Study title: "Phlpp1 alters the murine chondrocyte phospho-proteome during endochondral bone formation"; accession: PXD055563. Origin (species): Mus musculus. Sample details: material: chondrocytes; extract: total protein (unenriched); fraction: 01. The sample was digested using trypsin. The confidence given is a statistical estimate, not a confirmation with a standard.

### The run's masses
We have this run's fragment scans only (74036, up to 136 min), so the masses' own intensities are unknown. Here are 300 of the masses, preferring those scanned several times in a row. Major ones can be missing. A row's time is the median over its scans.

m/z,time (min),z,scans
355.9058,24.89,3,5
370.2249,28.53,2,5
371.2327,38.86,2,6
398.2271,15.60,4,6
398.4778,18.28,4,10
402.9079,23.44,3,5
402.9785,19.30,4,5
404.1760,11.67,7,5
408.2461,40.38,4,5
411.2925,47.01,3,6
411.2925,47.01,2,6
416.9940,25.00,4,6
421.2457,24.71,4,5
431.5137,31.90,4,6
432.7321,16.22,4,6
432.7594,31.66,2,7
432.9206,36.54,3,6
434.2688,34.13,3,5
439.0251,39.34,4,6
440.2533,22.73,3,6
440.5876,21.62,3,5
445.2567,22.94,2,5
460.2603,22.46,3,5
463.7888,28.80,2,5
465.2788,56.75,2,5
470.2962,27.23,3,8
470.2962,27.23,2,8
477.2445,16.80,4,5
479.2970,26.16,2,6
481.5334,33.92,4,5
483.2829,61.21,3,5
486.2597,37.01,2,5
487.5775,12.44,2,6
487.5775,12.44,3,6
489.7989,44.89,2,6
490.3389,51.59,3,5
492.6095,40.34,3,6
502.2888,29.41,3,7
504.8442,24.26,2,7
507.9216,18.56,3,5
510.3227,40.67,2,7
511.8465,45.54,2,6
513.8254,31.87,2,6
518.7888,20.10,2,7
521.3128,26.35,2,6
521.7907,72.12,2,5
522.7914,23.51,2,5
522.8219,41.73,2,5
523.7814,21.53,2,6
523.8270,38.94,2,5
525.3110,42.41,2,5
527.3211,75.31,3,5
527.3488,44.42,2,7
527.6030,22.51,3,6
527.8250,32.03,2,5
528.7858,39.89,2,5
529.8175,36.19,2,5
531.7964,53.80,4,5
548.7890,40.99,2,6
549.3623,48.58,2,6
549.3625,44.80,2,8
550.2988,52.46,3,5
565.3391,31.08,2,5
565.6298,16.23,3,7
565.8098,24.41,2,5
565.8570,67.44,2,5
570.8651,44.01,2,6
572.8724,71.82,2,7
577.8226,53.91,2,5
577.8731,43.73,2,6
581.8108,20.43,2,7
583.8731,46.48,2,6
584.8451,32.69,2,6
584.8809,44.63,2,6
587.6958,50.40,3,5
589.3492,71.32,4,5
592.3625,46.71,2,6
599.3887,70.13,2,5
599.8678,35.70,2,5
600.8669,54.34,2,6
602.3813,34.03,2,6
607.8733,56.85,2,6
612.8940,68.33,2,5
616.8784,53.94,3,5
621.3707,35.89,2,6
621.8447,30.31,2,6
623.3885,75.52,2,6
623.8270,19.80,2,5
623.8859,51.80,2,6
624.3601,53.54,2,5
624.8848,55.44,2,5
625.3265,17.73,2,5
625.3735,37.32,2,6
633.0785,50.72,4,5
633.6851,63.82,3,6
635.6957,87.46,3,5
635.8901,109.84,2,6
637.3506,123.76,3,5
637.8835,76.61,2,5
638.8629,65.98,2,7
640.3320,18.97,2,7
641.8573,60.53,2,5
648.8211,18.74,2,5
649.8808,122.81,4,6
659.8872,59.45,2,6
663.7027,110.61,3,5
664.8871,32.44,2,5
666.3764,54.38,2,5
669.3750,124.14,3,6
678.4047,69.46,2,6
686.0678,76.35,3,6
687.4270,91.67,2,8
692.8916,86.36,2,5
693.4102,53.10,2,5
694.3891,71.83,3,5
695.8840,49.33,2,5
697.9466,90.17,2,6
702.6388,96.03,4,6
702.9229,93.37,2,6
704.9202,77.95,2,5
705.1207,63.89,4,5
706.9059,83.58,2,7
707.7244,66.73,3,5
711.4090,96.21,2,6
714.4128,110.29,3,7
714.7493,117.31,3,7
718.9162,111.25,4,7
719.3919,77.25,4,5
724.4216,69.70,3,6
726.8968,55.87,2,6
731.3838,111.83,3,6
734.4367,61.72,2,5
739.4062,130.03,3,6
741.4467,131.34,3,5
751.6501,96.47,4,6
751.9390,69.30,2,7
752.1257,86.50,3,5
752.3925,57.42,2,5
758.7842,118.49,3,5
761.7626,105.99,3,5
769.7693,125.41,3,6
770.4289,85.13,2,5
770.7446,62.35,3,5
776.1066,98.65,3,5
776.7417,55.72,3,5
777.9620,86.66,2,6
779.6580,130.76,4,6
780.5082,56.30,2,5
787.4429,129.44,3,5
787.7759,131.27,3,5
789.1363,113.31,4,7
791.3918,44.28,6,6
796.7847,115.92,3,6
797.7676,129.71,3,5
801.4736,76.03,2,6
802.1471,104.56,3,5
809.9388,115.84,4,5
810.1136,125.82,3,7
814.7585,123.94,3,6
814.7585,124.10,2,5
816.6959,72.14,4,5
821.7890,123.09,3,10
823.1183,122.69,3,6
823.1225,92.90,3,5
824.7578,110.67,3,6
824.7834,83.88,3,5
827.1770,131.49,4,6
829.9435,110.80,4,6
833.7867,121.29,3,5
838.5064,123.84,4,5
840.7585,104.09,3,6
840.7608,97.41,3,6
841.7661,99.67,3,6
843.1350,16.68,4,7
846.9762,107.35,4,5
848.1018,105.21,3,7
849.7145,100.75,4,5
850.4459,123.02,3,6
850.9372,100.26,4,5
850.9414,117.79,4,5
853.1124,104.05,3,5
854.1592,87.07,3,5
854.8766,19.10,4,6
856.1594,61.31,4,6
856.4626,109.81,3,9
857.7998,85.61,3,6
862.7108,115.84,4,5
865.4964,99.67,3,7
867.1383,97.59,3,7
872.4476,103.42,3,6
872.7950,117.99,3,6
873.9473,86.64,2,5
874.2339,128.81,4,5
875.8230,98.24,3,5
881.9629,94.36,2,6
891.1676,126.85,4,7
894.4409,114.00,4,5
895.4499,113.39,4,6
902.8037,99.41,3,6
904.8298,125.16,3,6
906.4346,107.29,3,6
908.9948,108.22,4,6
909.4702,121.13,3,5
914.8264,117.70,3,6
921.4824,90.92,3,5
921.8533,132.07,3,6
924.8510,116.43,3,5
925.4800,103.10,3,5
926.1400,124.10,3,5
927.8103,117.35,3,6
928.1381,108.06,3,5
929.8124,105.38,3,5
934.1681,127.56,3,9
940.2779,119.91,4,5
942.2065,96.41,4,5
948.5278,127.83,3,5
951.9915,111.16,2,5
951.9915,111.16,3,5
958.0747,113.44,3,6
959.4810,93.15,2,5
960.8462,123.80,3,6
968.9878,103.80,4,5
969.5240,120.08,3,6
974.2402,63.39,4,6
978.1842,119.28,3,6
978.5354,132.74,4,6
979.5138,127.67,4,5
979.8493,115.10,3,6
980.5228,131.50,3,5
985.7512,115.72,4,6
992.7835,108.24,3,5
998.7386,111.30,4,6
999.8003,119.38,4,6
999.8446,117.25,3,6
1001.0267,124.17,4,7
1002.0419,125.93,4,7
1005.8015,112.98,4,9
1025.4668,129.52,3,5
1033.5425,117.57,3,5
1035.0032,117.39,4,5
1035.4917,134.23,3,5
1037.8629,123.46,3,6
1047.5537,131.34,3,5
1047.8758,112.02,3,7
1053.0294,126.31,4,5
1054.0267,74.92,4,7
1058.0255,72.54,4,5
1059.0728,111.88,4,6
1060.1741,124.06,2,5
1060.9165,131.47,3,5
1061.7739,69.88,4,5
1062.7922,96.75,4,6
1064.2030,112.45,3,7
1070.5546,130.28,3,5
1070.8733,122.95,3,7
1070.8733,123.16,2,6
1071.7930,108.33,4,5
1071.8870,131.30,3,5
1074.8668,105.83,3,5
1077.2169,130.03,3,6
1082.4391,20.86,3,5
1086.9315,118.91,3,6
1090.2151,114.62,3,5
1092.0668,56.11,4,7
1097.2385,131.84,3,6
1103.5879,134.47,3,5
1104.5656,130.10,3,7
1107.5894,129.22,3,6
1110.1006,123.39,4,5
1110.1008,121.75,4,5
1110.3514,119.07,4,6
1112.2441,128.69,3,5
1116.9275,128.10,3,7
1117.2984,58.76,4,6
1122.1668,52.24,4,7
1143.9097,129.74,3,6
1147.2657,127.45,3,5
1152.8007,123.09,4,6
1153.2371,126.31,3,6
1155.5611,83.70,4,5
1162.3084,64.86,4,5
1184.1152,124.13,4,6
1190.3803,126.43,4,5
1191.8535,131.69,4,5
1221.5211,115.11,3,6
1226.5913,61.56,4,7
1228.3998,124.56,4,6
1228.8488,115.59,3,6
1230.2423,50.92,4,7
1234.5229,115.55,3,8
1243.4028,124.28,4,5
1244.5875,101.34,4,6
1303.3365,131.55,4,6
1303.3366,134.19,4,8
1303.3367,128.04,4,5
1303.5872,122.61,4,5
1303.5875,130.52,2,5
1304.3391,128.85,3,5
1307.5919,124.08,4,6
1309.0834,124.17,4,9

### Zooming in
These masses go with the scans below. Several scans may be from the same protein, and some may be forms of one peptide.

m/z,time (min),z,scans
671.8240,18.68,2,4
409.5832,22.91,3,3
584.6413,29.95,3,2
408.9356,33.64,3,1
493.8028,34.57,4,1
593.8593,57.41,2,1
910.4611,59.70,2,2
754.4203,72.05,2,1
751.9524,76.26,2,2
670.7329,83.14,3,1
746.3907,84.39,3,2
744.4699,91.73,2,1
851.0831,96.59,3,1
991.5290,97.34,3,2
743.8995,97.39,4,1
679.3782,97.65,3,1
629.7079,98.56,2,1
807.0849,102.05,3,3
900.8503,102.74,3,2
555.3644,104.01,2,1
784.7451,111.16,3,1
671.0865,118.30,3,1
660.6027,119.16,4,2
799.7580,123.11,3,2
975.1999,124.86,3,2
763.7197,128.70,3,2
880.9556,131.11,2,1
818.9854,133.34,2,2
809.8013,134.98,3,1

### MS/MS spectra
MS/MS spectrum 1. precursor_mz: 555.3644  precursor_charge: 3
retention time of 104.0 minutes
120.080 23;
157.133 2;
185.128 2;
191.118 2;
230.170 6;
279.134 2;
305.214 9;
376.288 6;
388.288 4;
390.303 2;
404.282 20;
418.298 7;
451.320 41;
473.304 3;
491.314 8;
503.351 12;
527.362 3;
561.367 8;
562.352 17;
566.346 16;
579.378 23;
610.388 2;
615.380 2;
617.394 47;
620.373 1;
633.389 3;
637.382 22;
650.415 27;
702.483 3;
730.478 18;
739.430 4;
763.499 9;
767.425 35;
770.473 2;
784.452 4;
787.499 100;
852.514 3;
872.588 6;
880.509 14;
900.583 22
Assignment: [TMTpro]-VVNLGILAQK[TMTpro] selected as M+1, probability 0.99
Source protein: WD repeat domain 36 (Wdr36, Q3TAQ9)
Matched peaks: b5 at 787.499, b3 at 617.394, y1 at 451.320, y3 at 650.415, y2 at 579.378, b6 at 900.583, b1 at 404.282, b4 at 730.478, y2-17 at 562.352, b2 at 503.351, y4 at 763.499, tag ion at 305.214, y2-18 at 561.367, a1 at 376.288, a6 at 872.588, y3-17 at 633.389, a4 at 702.483, b5-17 at 770.473, LA-28 internal at 157.133, LA internal at 185.128

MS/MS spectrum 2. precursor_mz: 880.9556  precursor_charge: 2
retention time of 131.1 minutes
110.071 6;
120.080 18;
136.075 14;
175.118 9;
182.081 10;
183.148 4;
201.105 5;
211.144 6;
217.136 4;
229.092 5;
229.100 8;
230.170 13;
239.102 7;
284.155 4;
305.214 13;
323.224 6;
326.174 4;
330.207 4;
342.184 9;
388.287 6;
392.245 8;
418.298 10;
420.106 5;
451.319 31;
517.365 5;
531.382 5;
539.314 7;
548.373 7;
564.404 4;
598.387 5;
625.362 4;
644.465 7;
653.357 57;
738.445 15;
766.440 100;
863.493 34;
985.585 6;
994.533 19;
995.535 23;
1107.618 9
Assignment: [TMTpro]-SFNLPMLMLGGGGY, probability 0.99
Source protein: Histone deacetylase 1 (Hdac1, O09106)
Matched peaks: b4 at 766.440, b3 at 653.357, b5 at 863.493, b6 13C at 995.535, b6 at 994.533, immonium F at 120.080, a4 at 738.445, immonium Y at 136.075, tag ion at 305.214, y1 at 182.081, b7 at 1107.618, LPM internal at 342.184, PM internal at 229.100, b1 at 392.245, b2 at 539.314, y2 at 239.102, LP internal at 211.144, GGGG internal at 229.092, PM-28 internal at 201.105, a3 at 625.362, LP-28 internal at 183.148

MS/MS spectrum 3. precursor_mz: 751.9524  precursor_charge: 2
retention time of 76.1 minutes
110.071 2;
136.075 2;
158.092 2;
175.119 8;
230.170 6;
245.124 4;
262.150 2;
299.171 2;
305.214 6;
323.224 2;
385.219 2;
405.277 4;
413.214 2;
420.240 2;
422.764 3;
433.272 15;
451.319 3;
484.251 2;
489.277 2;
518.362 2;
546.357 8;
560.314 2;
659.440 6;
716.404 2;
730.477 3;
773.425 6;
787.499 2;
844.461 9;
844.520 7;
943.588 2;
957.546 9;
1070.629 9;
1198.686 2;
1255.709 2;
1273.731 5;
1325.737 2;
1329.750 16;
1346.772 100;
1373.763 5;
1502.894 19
Assignment: [TMTpro]-QLLAGGVAGAVSR, probability 0.99
Source protein: Mitochondrial adenyl nucleotide antiporter SLC25A24 (Slc25a24, Q8BMD8)
Matched peaks: precursor at 1502.894, b1 at 433.272, y11 at 957.546, y12 at 1070.629, y10 at 844.461, b2 at 546.357, y1 at 175.119, b6 at 844.520, y9 at 773.425, tag ion at 305.214, b3 at 659.440, a1 at 405.277, y2-17 at 245.124, b4 at 730.477, y5 at 489.277, y6 at 560.314, a2 at 518.362, y1-17 at 158.092, b7 at 943.588, y8 at 716.404, LAGG internal at 299.171, b5 at 787.499, y2 at 262.150

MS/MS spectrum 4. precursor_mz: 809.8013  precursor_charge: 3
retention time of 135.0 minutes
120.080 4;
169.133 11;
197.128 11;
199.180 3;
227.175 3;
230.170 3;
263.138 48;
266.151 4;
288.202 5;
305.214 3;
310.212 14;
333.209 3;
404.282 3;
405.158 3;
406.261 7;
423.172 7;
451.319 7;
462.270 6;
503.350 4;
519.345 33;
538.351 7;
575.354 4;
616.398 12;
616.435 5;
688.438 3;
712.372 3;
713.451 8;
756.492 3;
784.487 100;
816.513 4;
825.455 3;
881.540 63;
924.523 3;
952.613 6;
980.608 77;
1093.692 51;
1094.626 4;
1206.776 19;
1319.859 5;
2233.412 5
Assignment: [TMTpro]-TLPPAPVLLLLSTDGVLC[Carbamidomethyl]PF, probability 0.99
Source protein: Nuclear pore complex protein Nup214 (Nup214, Q80U93)
Matched peaks: b5 at 784.487, b7 at 980.608, b6 at 881.540, b8 at 1093.692, y2 at 263.138, b2 at 519.345, b9 at 1206.776, PVL internal at 310.212, b3 at 616.398, PV internal at 197.128, PV-28 internal at 169.133, b4 at 713.451, y3 at 423.172, b1 at 406.261, a7 at 952.613, PPAPV internal at 462.270, b10 at 1319.859, immonium F at 120.080, PPA internal at 266.151, PPAPVL internal at 575.354, y3-18 at 405.158, a5 at 756.492, LL internal at 227.175, LL-28 internal at 199.180, tag ion at 305.214

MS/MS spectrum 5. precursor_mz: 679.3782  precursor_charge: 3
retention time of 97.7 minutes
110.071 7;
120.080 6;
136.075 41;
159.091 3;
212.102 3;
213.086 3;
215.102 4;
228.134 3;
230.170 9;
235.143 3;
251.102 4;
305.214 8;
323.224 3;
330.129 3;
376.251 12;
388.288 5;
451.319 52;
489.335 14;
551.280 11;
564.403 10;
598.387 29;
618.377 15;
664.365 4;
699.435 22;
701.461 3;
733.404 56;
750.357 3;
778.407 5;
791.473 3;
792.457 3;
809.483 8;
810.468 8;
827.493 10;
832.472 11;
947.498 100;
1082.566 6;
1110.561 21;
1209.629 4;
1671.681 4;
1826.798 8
Assignment: [TMTpro]-ALEDVDYVQTFK[TMTpro], probability 0.99
Source protein: Serine/threonine-protein phosphatase 4 regulatory subunit 3A (Ppp4r3a, Q6P2K6)
Matched peaks: b6 at 947.498, b4 at 733.404, y1 at 451.319, immonium Y at 136.075, y2 at 598.387, y3 at 699.435, b7 at 1110.561, b3 at 618.377, b2 at 489.335, b1 at 376.251, b5 at 832.472, y4 at 827.493, y4-17 at 810.468, tag ion at 305.214, y4-18 at 809.483, immonium F at 120.080, a7 at 1082.566, DV internal at 215.102, b8 at 1209.629, VQ internal at 228.134, DVD internal at 330.129

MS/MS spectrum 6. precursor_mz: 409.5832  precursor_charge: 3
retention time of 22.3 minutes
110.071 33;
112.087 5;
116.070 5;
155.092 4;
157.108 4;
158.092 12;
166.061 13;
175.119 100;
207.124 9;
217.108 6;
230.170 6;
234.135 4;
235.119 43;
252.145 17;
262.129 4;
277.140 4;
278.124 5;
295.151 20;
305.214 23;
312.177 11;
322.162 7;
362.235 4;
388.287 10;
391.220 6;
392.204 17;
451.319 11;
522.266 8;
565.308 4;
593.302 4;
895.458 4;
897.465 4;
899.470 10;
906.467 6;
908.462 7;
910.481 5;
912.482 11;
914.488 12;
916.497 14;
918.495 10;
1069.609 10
Assignment: unknown

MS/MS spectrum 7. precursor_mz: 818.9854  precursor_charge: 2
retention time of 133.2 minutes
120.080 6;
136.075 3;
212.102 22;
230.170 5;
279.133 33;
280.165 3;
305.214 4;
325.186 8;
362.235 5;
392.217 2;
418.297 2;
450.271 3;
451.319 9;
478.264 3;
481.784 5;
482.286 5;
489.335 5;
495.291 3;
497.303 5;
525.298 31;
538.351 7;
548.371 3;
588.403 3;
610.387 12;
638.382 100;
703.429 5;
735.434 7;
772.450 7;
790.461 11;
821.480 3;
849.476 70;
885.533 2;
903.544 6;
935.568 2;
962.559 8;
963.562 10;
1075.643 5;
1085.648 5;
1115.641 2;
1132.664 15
Assignment: [TMTpro]-GYIPNLLGIIPY, probability 0.99
Source protein: Mitochondrial adenyl nucleotide antiporter SLC25A24 (Slc25a24, Q8BMD8)
Matched peaks: b3 at 638.382, b5 at 849.476, y2 at 279.133, b2 at 525.298, PN internal at 212.102, b8 at 1132.664, a3 at 610.387, IPN internal at 325.186, b6 at 962.559, b4 at 735.434, a2 at 497.303, b1 at 362.235, b7 at 1075.643, tag ion at 305.214, immonium Y at 136.075, PNLLG internal at 495.291, a5 at 821.480, y3 at 392.217, b8-17 at 1115.641

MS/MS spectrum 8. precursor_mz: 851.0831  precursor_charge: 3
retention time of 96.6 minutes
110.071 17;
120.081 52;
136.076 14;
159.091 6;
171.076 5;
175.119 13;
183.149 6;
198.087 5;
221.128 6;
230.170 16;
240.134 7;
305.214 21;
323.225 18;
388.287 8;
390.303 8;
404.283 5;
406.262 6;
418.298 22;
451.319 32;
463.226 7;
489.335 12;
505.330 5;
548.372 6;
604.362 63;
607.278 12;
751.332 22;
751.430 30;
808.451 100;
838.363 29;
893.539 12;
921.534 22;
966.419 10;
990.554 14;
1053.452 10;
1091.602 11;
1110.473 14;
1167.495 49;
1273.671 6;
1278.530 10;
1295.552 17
Assignment: [TMTpro]-LADFGLSTFQGGSQSGSGSGSGSR, probability 0.99
Source protein: Receptor-interacting serine/threonine-protein kinase 3 (Ripk3, Q9QZL0)
Matched peaks: b5 at 808.451, b3 at 604.362, immonium F at 120.081, y14 at 1167.495, b4 at 751.430, y10 at 838.363, b1 at 418.298, y9 at 751.332, b6 at 921.534, tag ion at 305.214, y15 at 1295.552, y13 at 1110.473, b7-18 at 990.554, y1 at 175.119, b2 at 489.335, y7 at 607.278, a6 at 893.539, b8-18 at 1091.602, y15-17 at 1278.530, y12 at 1053.452, y11 at 966.419, a1 at 390.303, y5 at 463.226

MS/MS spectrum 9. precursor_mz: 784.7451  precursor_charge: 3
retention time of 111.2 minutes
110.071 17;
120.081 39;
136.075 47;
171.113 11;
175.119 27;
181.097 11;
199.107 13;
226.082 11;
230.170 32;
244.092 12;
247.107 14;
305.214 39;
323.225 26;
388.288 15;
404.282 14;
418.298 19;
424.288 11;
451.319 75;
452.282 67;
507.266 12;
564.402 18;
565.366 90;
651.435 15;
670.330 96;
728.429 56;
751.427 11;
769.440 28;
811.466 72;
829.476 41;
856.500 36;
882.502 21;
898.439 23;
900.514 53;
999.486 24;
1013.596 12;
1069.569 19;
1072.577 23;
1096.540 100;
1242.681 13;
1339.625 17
Assignment: [TMTpro]-FIYTALNEPTIDYGFQR, probability 0.99
Source protein: Transcription factor COE2 (Ebf2, O08792) (or a close relative)
Matched peaks: y9 at 1096.540, y5 at 670.330, b2 at 565.366, b4-18 at 811.466, b1 at 452.282, b3 at 728.429, b5 at 900.514, immonium Y at 136.075, b4 at 829.476, immonium F at 120.081, tag ion at 305.214, y1 at 175.119, y8 at 999.486, y7 at 898.439, b5-18 at 882.502, y11 at 1339.625, PT internal at 199.107, y4 at 507.266, NE internal at 244.092, b6 at 1013.596, PT-28 internal at 171.113, a1 at 424.288, NE-18 internal at 226.082, PT-18 internal at 181.097

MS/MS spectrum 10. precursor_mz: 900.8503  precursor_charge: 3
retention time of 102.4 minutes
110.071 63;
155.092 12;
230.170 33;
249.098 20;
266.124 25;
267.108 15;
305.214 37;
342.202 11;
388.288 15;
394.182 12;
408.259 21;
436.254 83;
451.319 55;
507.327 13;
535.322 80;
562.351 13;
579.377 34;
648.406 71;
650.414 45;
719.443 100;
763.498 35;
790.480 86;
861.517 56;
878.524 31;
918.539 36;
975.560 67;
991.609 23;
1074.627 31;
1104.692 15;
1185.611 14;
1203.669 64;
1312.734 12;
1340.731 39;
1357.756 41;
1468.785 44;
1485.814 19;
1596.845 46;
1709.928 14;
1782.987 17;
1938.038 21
Assignment: [TMTpro]-MVLAAAGGVEHQQLLDLAQK[TMTpro], probability 0.99
Source protein: Cytochrome b-c1 complex subunit 1, mitochondrial (Uqcrc1, Q9CZ13)
Matched peaks: b4 at 719.443, b5 at 790.480, b1 at 436.254, b2 at 535.322, b3 at 648.406, b8 at 975.560, b10 at 1203.669, immonium H at 110.071, b6 at 861.517, y1 at 451.319, b13 at 1596.845, y3 at 650.414, b12 at 1468.785, b11 at 1340.731, tag ion at 305.214, b7 at 918.539, y4 at 763.498, y2 at 579.377, y5 at 878.524, b9 at 1074.627, HQ internal at 266.124, y6 at 991.609, a1 at 408.259, b16 at 1938.038, EH-18 internal at 249.098, y13 at 1782.987, y7 at 1104.692, EH internal at 267.108, b14 at 1709.928, a2 at 507.327, y2-17 at 562.351, a11 at 1312.734, HQQ internal at 394.182, LLD internal at 342.202

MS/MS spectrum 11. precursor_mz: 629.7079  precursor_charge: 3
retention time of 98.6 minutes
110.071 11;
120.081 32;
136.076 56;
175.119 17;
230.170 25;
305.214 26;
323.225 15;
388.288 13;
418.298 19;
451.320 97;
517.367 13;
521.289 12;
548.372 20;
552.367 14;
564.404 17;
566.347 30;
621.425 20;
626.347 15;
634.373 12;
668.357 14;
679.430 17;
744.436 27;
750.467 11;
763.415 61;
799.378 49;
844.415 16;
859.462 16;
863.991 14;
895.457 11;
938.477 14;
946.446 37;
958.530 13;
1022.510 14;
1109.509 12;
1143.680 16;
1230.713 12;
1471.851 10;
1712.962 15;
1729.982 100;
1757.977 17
Assignment: [TMTpro]-RLNQLVDSLQQLR, probability 0.90
Source protein: Nuclear pore complex protein Nup214 (Nup214, Q80U93)
Matched peaks: y6 at 744.436, tag ion at 305.214, y1 at 175.119, b7 at 1143.680, y7 at 859.462, y8 at 958.530, b8 at 1230.713, b10 at 1471.851

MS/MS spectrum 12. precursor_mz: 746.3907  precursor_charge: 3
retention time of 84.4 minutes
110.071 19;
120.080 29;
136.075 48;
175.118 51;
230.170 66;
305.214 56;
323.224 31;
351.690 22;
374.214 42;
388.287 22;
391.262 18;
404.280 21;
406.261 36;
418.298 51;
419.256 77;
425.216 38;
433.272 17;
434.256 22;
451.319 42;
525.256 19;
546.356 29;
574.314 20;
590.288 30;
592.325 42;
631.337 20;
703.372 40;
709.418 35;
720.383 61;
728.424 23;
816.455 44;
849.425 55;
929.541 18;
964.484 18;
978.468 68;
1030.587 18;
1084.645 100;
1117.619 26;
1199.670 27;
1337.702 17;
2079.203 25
Assignment: [TMTpro]-EGTQEEAASTLLLTDAQR, probability 0.99
Source protein: GH3 domain-containing protein (Ghdc, Q99J23)
Matched peaks: b6 at 978.468, b4 at 720.383, tag ion at 305.214, b5 at 849.425, y1 at 175.118, y7 at 816.455, b3 at 592.325, y3 at 374.214, y6 at 703.372, a1 at 406.261, y5 at 590.288, y10 at 1117.619, b1 at 434.256, b3-18 at 574.314, y8 at 929.541, y9 at 1030.587

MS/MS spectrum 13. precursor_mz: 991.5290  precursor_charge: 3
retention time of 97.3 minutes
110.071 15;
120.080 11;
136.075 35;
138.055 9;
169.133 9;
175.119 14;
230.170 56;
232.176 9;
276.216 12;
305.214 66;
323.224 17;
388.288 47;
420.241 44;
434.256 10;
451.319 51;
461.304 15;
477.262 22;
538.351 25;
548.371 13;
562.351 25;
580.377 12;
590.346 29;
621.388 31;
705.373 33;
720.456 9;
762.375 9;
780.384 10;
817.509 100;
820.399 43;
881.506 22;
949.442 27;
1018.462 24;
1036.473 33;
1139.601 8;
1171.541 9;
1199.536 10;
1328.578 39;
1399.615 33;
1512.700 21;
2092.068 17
Assignment: [TMTpro]-DGIDDESYEAIFK[TMTpro]PVM[Oxidation]SK[TMTpro], probability 0.99
Source protein: Histone deacetylase 1 (Hdac1, O09106)
Matched peaks: y5-64 at 817.509, tag ion at 305.214, y1 at 451.319, b1 at 420.241, b5 at 820.399, b9 at 1328.578, immonium Y at 136.075, b10 at 1399.615, b7 at 1036.473, b4 at 705.373, y3-64 at 621.388, b3 at 590.346, b6 at 949.442, a3 at 562.351, y2 at 538.351, b7-18 at 1018.462, y5 at 881.506, b2 at 477.262, b11 at 1512.700, b13 at 2092.068, FK[TMTpro] internal at 580.377, immonium F at 120.080, b8 at 1199.536, y4-64 at 720.456, a8 at 1171.541

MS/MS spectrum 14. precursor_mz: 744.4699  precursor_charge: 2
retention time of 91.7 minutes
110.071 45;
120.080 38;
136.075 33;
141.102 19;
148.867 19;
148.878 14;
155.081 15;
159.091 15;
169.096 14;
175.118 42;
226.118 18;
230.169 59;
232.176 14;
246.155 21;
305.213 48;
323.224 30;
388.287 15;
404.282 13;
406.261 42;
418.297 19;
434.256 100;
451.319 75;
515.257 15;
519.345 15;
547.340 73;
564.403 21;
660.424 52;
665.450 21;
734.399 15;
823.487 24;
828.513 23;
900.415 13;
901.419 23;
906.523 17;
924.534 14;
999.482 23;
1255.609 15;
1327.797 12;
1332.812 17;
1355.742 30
Assignment: [TMTpro]-EIIYTLK[TMTpro], probability 0.50 or [TMTpro]-EILYTLK[TMTpro], probability 0.50
Leucine and isoleucine cannot be told apart here.
Source protein: Gamma-tubulin complex component 2 (Tubgcp2, Q921G8) (or a close relative)
Matched peaks (first sequence): b1 at 434.256, y1 at 451.319, b2 at 547.340, b3 at 660.424, tag ion at 305.213, a1 at 406.261, immonium Y at 136.075, b4 at 823.487, y4 at 828.513, y2 at 564.403, y3 at 665.450, b5-18 at 906.523, a2 at 519.345, b5 at 924.534

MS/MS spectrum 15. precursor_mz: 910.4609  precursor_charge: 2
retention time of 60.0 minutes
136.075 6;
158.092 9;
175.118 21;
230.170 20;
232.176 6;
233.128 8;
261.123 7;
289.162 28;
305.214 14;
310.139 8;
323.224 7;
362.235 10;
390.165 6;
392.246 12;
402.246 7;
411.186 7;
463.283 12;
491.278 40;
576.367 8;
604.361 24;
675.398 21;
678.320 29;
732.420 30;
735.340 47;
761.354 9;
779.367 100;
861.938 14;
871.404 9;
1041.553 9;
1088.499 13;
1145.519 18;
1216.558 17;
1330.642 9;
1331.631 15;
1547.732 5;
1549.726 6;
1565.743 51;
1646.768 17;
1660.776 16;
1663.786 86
Assignment: [TMTpro]-GEIAGPPDTPYEGGR, probability 0.99
Source protein: Ubiquitin-conjugating enzyme E2 K (Ube2k, P61087)
Matched peaks: y7 at 779.367, b2 at 491.278, b5 at 732.420, y6 at 678.320, y3 at 289.162, b3 at 604.361, y1 at 175.118, b4 at 675.398, y11 at 1145.519, y12 at 1216.558, tag ion at 305.214, y10 at 1088.499, a2 at 463.283, b1 at 362.235, y1-17 at 158.092, b8 at 1041.553, y7-18 at 761.354, a3 at 576.367, PY-28 internal at 233.128, PPD internal at 310.139, PPDT internal at 411.186, PY internal at 261.123, PYE internal at 390.165, immonium Y at 136.075

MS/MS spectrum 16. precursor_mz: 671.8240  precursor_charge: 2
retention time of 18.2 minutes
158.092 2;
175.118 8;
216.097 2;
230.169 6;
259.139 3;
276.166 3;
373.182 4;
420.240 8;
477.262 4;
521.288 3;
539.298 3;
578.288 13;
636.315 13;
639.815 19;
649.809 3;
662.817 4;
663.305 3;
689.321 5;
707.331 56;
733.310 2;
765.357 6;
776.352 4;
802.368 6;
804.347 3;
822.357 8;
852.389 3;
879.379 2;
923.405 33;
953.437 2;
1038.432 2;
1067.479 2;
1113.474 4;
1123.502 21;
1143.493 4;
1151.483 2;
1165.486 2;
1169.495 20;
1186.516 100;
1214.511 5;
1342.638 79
Assignment: [TMTpro]-DTN[Deamidated]ESTNTR, probability 0.99
Source protein: Transmembrane emp24 domain-containing protein 10 (Tmed10, Q9D1D4)
Matched peaks: precursor at 1342.638, y6 at 707.331, y8 at 923.405, b3 at 636.315, y5 at 578.288, b1 at 420.240, y1 at 175.118, y7 at 822.357, b4 at 765.357, y6-18 at 689.321, precursor-18^2 at 662.817, y3-17 at 373.182, y7-18 at 804.347, precursor-17^2 at 663.305, b5 at 852.389, b2 at 521.288, y2 at 276.166, y2-17 at 259.139, b7 at 1067.479, b6 at 953.437, y1-17 at 158.092

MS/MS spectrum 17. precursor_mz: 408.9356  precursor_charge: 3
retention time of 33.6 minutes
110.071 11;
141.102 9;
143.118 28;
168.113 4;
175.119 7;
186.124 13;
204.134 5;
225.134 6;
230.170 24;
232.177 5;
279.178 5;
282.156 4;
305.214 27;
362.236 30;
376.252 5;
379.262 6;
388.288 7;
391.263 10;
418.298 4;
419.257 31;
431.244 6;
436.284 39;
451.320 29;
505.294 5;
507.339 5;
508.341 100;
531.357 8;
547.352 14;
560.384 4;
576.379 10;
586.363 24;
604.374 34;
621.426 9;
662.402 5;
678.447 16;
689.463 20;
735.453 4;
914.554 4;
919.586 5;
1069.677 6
Assignment: GGK[TMTpro]GLGK[TMTpro], probability 0.95
Source protein: Histone H4 (H4c1, P62806)
Matched peaks: y2 at 508.341, b4 at 604.374, y1 at 451.320, tag ion at 305.214, b4-18 at 586.363, y4 at 678.447, b3 at 547.352, a4 at 576.379, y3 at 621.426

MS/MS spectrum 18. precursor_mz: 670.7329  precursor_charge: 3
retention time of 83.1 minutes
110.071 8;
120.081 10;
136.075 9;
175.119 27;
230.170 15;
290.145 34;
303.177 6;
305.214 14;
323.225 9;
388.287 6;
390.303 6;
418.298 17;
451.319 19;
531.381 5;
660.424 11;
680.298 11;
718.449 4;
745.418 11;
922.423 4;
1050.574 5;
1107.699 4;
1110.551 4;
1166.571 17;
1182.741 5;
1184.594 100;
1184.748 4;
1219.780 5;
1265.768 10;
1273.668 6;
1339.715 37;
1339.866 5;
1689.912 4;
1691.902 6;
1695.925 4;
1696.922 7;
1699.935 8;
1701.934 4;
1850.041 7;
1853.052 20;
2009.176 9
Assignment: [TMTpro]-K[TMTpro]AQLTDLLSEQR, probability 0.90
Source protein: Rab GTPase-binding effector protein 2 (Rabep2, Q91WG2)
Matched peaks: y1 at 175.119, tag ion at 305.214, y6 at 745.418, b6 at 1265.768, y2 at 303.177, y11 at 1273.668

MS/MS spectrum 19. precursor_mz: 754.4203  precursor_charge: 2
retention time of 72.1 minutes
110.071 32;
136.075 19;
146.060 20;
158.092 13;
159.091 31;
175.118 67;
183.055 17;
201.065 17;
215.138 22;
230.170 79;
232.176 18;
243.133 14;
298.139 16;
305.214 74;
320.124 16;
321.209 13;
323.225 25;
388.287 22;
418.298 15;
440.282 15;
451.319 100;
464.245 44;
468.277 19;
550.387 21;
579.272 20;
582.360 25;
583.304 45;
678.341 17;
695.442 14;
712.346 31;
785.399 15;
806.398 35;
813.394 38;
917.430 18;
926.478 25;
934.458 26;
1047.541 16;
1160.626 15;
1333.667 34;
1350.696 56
Assignment: [TMTpro]-YDETLMK[TMTpro], probability 0.99
Source protein: WD repeat domain 36 (Wdr36, Q3TAQ9)
Matched peaks: y1 at 451.319, tag ion at 305.214, b2 at 583.304, b4 at 813.394, b3 at 712.346, b5 at 926.478, y2 at 582.360, immonium Y at 136.075, b1 at 468.277, a1 at 440.282, a4 at 785.399, y3 at 695.442

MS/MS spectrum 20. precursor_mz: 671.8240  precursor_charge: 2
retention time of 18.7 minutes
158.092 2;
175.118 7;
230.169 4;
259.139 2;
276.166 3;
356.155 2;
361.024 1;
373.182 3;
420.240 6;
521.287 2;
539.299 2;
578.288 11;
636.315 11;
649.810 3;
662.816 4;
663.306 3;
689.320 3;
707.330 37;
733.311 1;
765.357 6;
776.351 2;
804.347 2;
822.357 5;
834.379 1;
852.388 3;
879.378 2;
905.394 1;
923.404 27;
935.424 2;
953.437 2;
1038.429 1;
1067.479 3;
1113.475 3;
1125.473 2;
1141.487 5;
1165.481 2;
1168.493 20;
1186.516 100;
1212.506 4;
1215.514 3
Same precursor as scan 16. Shared peaks include scan 16's b6, b7, y1, y2, y5, y6, y7 and y8.
Assignment: [TMTpro]-DTN[Deamidated]ESTNTR, probability 0.99
Source protein: Transmembrane emp24 domain-containing protein 10 (Tmed10, Q9D1D4)
Matched peaks: y6 at 707.330, y8 at 923.404, b3 at 636.315, y5 at 578.288, y1 at 175.118, b1 at 420.240, b4 at 765.357, y7 at 822.357, precursor-18^2 at 662.816, y2 at 276.166, y6-18 at 689.320, b5 at 852.388, y3-17 at 373.182, precursor-17^2 at 663.306, b7 at 1067.479, b6-18 at 935.424, y2-17 at 259.139, b6 at 953.437, y1-17 at 158.092, y7-18 at 804.347, b2 at 521.287, y8-18 at 905.394, b5-18 at 834.379

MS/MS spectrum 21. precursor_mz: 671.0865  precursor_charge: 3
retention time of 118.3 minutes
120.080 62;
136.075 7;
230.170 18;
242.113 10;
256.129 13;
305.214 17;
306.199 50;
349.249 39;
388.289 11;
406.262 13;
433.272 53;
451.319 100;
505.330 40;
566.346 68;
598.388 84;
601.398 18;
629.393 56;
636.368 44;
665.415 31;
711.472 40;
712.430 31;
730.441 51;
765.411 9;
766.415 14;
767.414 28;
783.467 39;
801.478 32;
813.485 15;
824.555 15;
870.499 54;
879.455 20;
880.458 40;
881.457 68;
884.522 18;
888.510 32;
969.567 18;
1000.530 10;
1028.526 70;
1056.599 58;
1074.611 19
Assignment: [TMTpro]-QPVTASVSLLIFK[TMTpro], probability 0.99
Source protein: Enoyl-[acyl-carrier-protein] reductase, mitochondrial (Mecr, Q9DCS3)
Matched peaks: y1 at 451.319, y2 at 598.388, immonium F at 120.080, b8-18 at 1056.599, b3 at 629.393, b6-18 at 870.499, b1 at 433.272, b4 at 730.441, y3 at 711.472, b5-18 at 783.467, b6 at 888.510, b5 at 801.478, precursor-17^3 at 665.415, b4-18 at 712.430, b8 at 1074.611, a3 at 601.398, b7-18 at 969.567, tag ion at 305.214, y4 at 824.555

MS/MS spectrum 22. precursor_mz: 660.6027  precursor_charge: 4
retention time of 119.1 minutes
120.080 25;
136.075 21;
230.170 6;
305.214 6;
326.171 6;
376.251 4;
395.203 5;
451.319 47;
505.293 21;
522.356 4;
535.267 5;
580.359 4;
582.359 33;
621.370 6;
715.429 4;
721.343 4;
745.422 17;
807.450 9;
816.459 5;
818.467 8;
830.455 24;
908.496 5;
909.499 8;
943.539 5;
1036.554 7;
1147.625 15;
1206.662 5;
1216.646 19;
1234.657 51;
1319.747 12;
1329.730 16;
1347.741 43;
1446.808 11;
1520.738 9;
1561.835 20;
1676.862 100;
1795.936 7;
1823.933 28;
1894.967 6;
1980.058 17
Assignment: [TMTpro]-RLEDLSESIVN[Deamidated]DFAYMK[TMTpro], probability 0.98
Source protein: Transmembrane emp24 domain-containing protein 10 (Tmed10, Q9D1D4)
Matched peaks: b12 at 1676.862, b8 at 1234.657, y1 at 451.319, b9 at 1347.741, y2 at 582.359, b13 at 1823.933, immonium F at 120.080, immonium Y at 136.075, b11 at 1561.835, b8-18 at 1216.646, y3 at 745.422, b9-18 at 1329.730, b7 at 1147.625, a9 at 1319.747, b10 at 1446.808, b4 at 818.467, a13 at 1795.936, tag ion at 305.214, b14 at 1894.967, y4 at 816.459, a8 at 1206.662

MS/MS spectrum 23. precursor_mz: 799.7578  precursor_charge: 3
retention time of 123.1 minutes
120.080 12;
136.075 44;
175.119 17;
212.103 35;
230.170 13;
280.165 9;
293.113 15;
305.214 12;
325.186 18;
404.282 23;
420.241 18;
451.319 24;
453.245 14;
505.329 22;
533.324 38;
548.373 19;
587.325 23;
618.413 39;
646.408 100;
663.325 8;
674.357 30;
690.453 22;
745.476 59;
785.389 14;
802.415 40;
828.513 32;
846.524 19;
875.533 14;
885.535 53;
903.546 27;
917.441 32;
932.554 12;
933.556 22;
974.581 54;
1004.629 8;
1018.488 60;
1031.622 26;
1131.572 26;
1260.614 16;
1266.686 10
Assignment: [TMTpro]-DLLVTGAYEITDQSGGAGGLR, probability 0.99
Source protein: Transmembrane emp24 domain-containing protein 10 (Tmed10, Q9D1D4)
Matched peaks: b3 at 646.408, y11 at 1018.488, b4 at 745.476, b7 at 974.581, b6-18 at 885.535, immonium Y at 136.075, y9 at 802.415, a3 at 618.413, b2 at 533.324, y10 at 917.441, b5-18 at 828.513, y8 at 674.357, b6 at 903.546, y12 at 1131.572, y7 at 587.325, a2 at 505.329, b5 at 846.524, b1 at 420.241, y1 at 175.119, y13 at 1260.614, YE internal at 293.113, y9-17 at 785.389, tag ion at 305.214, b9 at 1266.686

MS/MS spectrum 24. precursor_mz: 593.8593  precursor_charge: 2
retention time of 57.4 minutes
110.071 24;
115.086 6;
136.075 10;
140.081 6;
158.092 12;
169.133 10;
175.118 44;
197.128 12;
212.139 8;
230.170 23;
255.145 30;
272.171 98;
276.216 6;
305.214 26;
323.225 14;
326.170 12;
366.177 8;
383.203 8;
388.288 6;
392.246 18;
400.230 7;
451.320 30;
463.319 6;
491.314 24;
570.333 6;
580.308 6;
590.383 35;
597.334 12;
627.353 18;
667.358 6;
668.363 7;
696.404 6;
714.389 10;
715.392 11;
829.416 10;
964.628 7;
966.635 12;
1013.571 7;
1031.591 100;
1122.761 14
Assignment: [TMTpro]-SVVPVEPR, probability 0.99
Source protein: Zinc finger MYM-type protein 4 (Zmym4, A2A791)
Matched peaks: y2 at 272.171, y1 at 175.118, b3 at 590.383, y2-17 at 255.145, tag ion at 305.214, b2 at 491.314, b1 at 392.246, y1-17 at 158.092, PVE internal at 326.170, y5 at 597.334, VP internal at 197.128, VP-28 internal at 169.133, y3-18 at 383.203, y6 at 696.404, y5-17 at 580.308, a2 at 463.319

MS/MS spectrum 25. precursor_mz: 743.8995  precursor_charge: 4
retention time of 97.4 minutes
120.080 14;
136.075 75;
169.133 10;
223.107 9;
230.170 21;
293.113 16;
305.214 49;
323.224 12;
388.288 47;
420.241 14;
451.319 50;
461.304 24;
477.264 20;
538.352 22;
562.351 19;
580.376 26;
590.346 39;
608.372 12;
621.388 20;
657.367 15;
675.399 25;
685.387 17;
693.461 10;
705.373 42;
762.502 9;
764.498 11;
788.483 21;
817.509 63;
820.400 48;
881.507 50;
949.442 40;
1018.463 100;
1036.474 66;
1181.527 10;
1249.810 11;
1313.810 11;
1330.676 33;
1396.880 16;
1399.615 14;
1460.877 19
Same neutral mass as scan 13, in a different charge state and at about the same time. Recurring here: scan 13's b4, b5, b6, b7, b10, y1, y2 and y5.
Assignment: [TMTpro]-DGIDDESYEAIFK[TMTpro]PVM[Oxidation]SK[TMTpro], probability 0.99
Source protein: Histone deacetylase 1 (Hdac1, O09106)
Matched peaks: b7-18 at 1018.463, immonium Y at 136.075, b7 at 1036.474, y5-64 at 817.509, y1 at 451.319, y5 at 881.507, tag ion at 305.214, b5 at 820.400, b4 at 705.373, b6 at 949.442, b3 at 590.346, FK[TMTpro] internal at 580.376, y2 at 538.352, y3-64 at 621.388, b2 at 477.264, a3 at 562.351, y7 at 1460.877, y3 at 685.387, y7-64 at 1396.880, YE internal at 293.113, b1 at 420.241, b10 at 1399.615, immonium F at 120.080, y6 at 1313.810, y6-64 at 1249.810, AIFK[TMTpro] internal at 764.498, b8-18 at 1181.527, IFK[TMTpro] internal at 693.461

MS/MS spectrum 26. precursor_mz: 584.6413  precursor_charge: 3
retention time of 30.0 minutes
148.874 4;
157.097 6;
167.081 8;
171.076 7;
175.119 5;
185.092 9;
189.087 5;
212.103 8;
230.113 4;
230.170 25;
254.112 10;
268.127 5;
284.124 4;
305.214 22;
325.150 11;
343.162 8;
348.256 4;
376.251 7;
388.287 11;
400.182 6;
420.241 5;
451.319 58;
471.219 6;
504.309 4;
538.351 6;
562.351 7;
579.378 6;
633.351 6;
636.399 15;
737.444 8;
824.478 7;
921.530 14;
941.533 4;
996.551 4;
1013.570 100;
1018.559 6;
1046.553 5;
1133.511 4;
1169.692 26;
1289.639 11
Assignment: STQTAPSSAPSTGQK[TMTpro], probability 0.99
Source protein: Nuclear pore complex protein Nup214 (Nup214, Q80U93)
Matched peaks: y1 at 451.319, tag ion at 305.214, y3 at 636.399, y6 at 921.530, y4 at 737.444, APSS internal at 343.162, y2-17 at 562.351, y5 at 824.478, b2-18 at 171.076, b5-18 at 471.219, b4-18 at 400.182, y2 at 579.378, b2 at 189.087

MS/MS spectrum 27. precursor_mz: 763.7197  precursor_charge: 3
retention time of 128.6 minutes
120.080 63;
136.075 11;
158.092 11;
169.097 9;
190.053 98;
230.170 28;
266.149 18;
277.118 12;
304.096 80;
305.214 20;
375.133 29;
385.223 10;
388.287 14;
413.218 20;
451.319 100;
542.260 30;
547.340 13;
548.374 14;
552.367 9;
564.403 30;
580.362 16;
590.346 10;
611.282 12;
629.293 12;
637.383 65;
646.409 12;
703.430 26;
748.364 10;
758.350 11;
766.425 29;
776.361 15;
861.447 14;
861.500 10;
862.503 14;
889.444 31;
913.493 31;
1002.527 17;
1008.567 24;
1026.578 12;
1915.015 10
Assignment: [Acetyl]-M[Oxidation]NAPPAFESFLLFEGEK[TMTpro], probability 0.99
Source protein: DNA-directed RNA polymerase II subunit RPB11 (Polr2j, O08740)
Matched peaks: y1 at 451.319, b1 at 190.053, b2 at 304.096, y3 at 637.383, immonium F at 120.080, y5 at 913.493, PPAFE internal at 542.260, y4 at 766.425, b3 at 375.133, y6-18 at 1008.567, tag ion at 305.214, PPAF internal at 413.218, APP internal at 266.149, y2 at 580.362, y6 at 1026.578, PPAFES internal at 629.293, FE internal at 277.118, y14 at 1915.015, AP internal at 169.097

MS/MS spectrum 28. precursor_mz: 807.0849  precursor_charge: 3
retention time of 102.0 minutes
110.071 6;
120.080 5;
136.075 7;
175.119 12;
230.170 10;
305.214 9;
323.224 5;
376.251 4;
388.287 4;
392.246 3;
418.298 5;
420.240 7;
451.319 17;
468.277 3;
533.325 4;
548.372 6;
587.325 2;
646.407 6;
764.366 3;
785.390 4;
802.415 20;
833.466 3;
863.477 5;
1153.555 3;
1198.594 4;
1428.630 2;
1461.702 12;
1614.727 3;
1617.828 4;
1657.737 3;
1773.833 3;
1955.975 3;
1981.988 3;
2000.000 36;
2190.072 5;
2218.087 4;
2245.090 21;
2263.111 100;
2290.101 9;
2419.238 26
Assignment: [TMTpro]-DLLVTGAYEITDQSGGAGGLR with a sodium ion in place of a proton (+21.982 Da); the site is not settled, probability 0.40
Source protein: Transmembrane emp24 domain-containing protein 10 (Tmed10, Q9D1D4), if the peptide is right
Matched peaks: y20 at 2000.000, precursor at 2419.238, y9 at 802.415, y1 at 175.119, tag ion at 305.214, immonium Y at 136.075, b1 at 420.240, b3 at 646.407, b2 at 533.325, y9-17 at 785.390, b12 at 1617.828, y20-18 at 1981.988, a1 at 392.246, y17-17 at 1657.737, y18 at 1773.833, y7 at 587.325, y14-17 at 1428.630

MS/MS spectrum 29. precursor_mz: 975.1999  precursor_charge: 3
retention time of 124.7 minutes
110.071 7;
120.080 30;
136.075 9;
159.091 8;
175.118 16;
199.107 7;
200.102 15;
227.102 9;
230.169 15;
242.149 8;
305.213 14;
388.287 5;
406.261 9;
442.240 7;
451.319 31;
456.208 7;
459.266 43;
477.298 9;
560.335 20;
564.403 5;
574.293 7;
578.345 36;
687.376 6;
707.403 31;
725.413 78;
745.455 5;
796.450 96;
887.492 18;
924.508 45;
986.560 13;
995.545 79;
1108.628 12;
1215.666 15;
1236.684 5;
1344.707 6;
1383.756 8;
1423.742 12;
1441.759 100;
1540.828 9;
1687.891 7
Assignment: [TMTpro]-GTATFAQALQSVPETQVSILDNGLR selected as M+3, probability 0.85
Source protein: Cytochrome b-c1 complex subunit 1, mitochondrial (Uqcrc1, Q9CZ13)
Matched peaks: y13 at 1441.759, y4 at 459.266, immonium F at 120.080, y8 at 887.492, y1 at 175.118, y11 at 1215.666, tag ion at 305.213, y9 at 986.560, y13-18 at 1423.742, y14 at 1540.828, y4-17 at 442.240, PETQ internal at 456.208, y5 at 574.293, b14-18 at 1687.891, y6 at 687.376, y12 at 1344.707

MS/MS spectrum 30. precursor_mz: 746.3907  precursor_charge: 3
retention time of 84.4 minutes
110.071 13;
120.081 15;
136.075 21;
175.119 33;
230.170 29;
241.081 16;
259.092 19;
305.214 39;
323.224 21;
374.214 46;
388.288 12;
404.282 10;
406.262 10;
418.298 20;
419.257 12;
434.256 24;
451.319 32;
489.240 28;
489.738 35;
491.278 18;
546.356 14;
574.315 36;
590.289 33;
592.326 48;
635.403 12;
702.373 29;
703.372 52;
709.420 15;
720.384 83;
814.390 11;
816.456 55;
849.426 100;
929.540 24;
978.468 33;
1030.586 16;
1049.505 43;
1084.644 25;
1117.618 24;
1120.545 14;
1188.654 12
The same precursor as scan 12 and at about the same time. The peaks in common include that scan's y1, y3, y5, y6, y7, y8, y9 and y10.
Assignment: [TMTpro]-EGTQEEAASTLLLTDAQR, probability 0.99
Source protein: GH3 domain-containing protein (Ghdc, Q99J23)
Matched peaks: b5 at 849.426, b4 at 720.384, y7 at 816.456, y6 at 703.372, b3 at 592.326, y3 at 374.214, b7 at 1049.505, tag ion at 305.214, b3-18 at 574.315, y1 at 175.119, b6 at 978.468, y5 at 590.289, b4-18 at 702.373, y4 at 489.240, y10 at 1117.618, b1 at 434.256, y8 at 929.540, EE internal at 259.092, b2 at 491.278, y9 at 1030.586, EE-18 internal at 241.081, b8 at 1120.545, y11 at 1188.654, a1 at 406.262

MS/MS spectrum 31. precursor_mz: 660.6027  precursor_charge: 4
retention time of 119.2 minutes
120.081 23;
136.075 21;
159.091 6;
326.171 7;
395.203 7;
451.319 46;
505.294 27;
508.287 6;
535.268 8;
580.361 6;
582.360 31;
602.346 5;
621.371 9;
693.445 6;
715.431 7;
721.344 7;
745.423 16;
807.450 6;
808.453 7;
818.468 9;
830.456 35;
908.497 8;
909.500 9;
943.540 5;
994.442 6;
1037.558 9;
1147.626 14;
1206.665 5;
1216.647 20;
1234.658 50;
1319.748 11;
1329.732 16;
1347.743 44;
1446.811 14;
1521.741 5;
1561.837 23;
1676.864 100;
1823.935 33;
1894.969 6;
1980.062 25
Same precursor as scan 22 and at about the same time. The peaks in common include that scan's b10, b11, b12, b13, b14, y1, y2 and y3.
Assignment: [TMTpro]-RLEDLSESIVN[Deamidated]DFAYMK[TMTpro], probability 0.98
Source protein: Transmembrane emp24 domain-containing protein 10 (Tmed10, Q9D1D4)
Matched peaks: b12 at 1676.864, b8 at 1234.658, y1 at 451.319, b9 at 1347.743, b13 at 1823.935, y2 at 582.360, immonium F at 120.081, b11 at 1561.837, immonium Y at 136.075, b8-18 at 1216.647, b9-18 at 1329.732, y3 at 745.423, b10 at 1446.811, b7 at 1147.626, a9 at 1319.748, b4 at 818.468, b14 at 1894.969, a8 at 1206.665

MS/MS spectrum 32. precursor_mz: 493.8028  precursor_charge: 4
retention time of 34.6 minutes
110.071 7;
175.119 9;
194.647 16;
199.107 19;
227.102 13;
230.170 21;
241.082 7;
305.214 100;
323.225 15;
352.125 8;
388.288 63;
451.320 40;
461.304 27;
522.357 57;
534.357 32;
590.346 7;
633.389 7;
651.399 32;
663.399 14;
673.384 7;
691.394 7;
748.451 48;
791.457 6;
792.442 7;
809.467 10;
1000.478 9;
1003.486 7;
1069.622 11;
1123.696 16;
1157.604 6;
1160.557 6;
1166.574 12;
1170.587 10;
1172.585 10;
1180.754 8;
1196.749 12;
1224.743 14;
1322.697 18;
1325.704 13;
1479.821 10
Assignment: TK[TMTpro]EEK[TMTpro]PEAK[TMTpro], probability 0.99
Source protein: Histone deacetylase 1 (Hdac1, O09106)
Matched peaks: tag ion at 305.214, y2 at 522.357, y4 at 748.451, y1 at 451.320, b2 at 534.357, y3 at 651.399, K[TMTpro]EEK[TMTpro] internal at 1123.696, b3 at 663.399, b5 at 1224.743, a5 at 1196.749, y5 at 1180.754, K[TMTpro]EE internal at 691.394, y3-18 at 633.389, b4 at 792.442, K[TMTpro]EE-18 internal at 673.384

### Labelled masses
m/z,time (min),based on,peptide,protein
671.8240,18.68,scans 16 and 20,[TMTpro]-DTN[Deamidated]ESTNTR,Tmed10
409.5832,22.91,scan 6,no label,-
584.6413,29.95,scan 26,STQTAPSSAPSTGQK[TMTpro],Nup214
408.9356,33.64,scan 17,GGK[TMTpro]GLGK[TMTpro],H4c1
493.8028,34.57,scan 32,TK[TMTpro]EEK[TMTpro]PEAK[TMTpro],Hdac1
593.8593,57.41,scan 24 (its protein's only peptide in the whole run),[TMTpro]-SVVPVEPR,Zmym4 (rests on one peptide)
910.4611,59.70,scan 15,[TMTpro]-GEIAGPPDTPYEGGR,Ube2k
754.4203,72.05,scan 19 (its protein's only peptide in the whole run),[TMTpro]-YDETLMK[TMTpro],Wdr36 (rests on one peptide)
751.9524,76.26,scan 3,[TMTpro]-QLLAGGVAGAVSR,Slc25a24
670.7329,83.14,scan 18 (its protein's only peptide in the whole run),[TMTpro]-K[TMTpro]AQLTDLLSEQR,Rabep2 (rests on one peptide)
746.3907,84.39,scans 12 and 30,[TMTpro]-EGTQEEAASTLLLTDAQR,Ghdc
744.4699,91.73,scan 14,[TMTpro]-EIIYTLK[TMTpro] (I or L uncertain),Tubgcp2 (or a close relative)
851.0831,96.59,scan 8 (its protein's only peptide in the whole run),[TMTpro]-LADFGLSTFQGGSQSGSGSGSGSR,Ripk3 (rests on one peptide)
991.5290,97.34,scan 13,[TMTpro]-DGIDDESYEAIFK[TMTpro]PVM[Oxidation]SK[TMTpro],Hdac1
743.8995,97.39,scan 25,[TMTpro]-DGIDDESYEAIFK[TMTpro]PVM[Oxidation]SK[TMTpro],Hdac1
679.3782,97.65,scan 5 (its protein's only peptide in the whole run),[TMTpro]-ALEDVDYVQTFK[TMTpro],Ppp4r3a (rests on one peptide)
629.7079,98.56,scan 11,[TMTpro]-RLNQLVDSLQQLR,Nup214
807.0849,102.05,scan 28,[TMTpro]-DLLVTGAYEITDQSGGAGGLR with a sodium ion in place of a proton (+21.982 Da) (unlocalised) (only a guess),"Tmed10, if the peptide is right"
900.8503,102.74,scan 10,[TMTpro]-MVLAAAGGVEHQQLLDLAQK[TMTpro],Uqcrc1
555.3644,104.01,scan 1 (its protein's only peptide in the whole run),[TMTpro]-VVNLGILAQK[TMTpro] selected as M+1,Wdr36 (rests on one peptide)
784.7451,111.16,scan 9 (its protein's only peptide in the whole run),[TMTpro]-FIYTALNEPTIDYGFQR,Ebf2 (or a close relative) (rests on one peptide)
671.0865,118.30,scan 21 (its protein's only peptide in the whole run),[TMTpro]-QPVTASVSLLIFK[TMTpro],Mecr (rests on one peptide)
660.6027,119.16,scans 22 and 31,[TMTpro]-RLEDLSESIVN[Deamidated]DFAYMK[TMTpro],Tmed10
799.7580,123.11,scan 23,[TMTpro]-DLLVTGAYEITDQSGGAGGLR,Tmed10
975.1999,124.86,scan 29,[TMTpro]-GTATFAQALQSVPETQVSILDNGLR selected as M+3,Uqcrc1
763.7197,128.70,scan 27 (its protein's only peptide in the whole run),[Acetyl]-M[Oxidation]NAPPAFESFLLFEGEK[TMTpro],Polr2j (rests on one peptide)
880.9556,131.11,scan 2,[TMTpro]-SFNLPMLMLGGGGY,Hdac1
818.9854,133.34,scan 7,[TMTpro]-GYIPNLLGIIPY,Slc25a24
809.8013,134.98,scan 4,[TMTpro]-TLPPAPVLLLLSTDGVLC[Carbamidomethyl]PF,Nup214

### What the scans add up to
- Scans 1 and 19: 2 peptides of WD repeat domain 36 (Wdr36, Q3TAQ9). These scans cover residues 225-231 and 763-772 of its 899 residues.
- Scans 2, 13, 25 and 32: 3 peptides of Histone deacetylase 1 (Hdac1, O09106). These scans cover residues 230-247, 290-303 and 465-473 of its 482 residues.
- Scans 3 and 7: 2 peptides of Mitochondrial adenyl nucleotide antiporter SLC25A24 (Slc25a24, Q8BMD8). These scans cover residues 197-209 and 344-355 of its 475 residues.
- Scans 4, 11 and 26: 3 peptides of Nuclear pore complex protein Nup214 (Nup214, Q80U93). These scans cover residues 382-401, 645-659 and 868-880 of its 2085 residues.
- Scans 10 and 29: 2 peptides of Cytochrome b-c1 complex subunit 1, mitochondrial (Uqcrc1, Q9CZ13). These scans cover residues 34-58 and 229-248 of its 480 residues.
- Scans 16, 20, 22, 23 and 31: 3 peptides of Transmembrane emp24 domain-containing protein 10 (Tmed10, Q9D1D4). These scans cover residues 51-71, 153-169 and 177-185 of its 219 residues. Scan 28 may belong here too.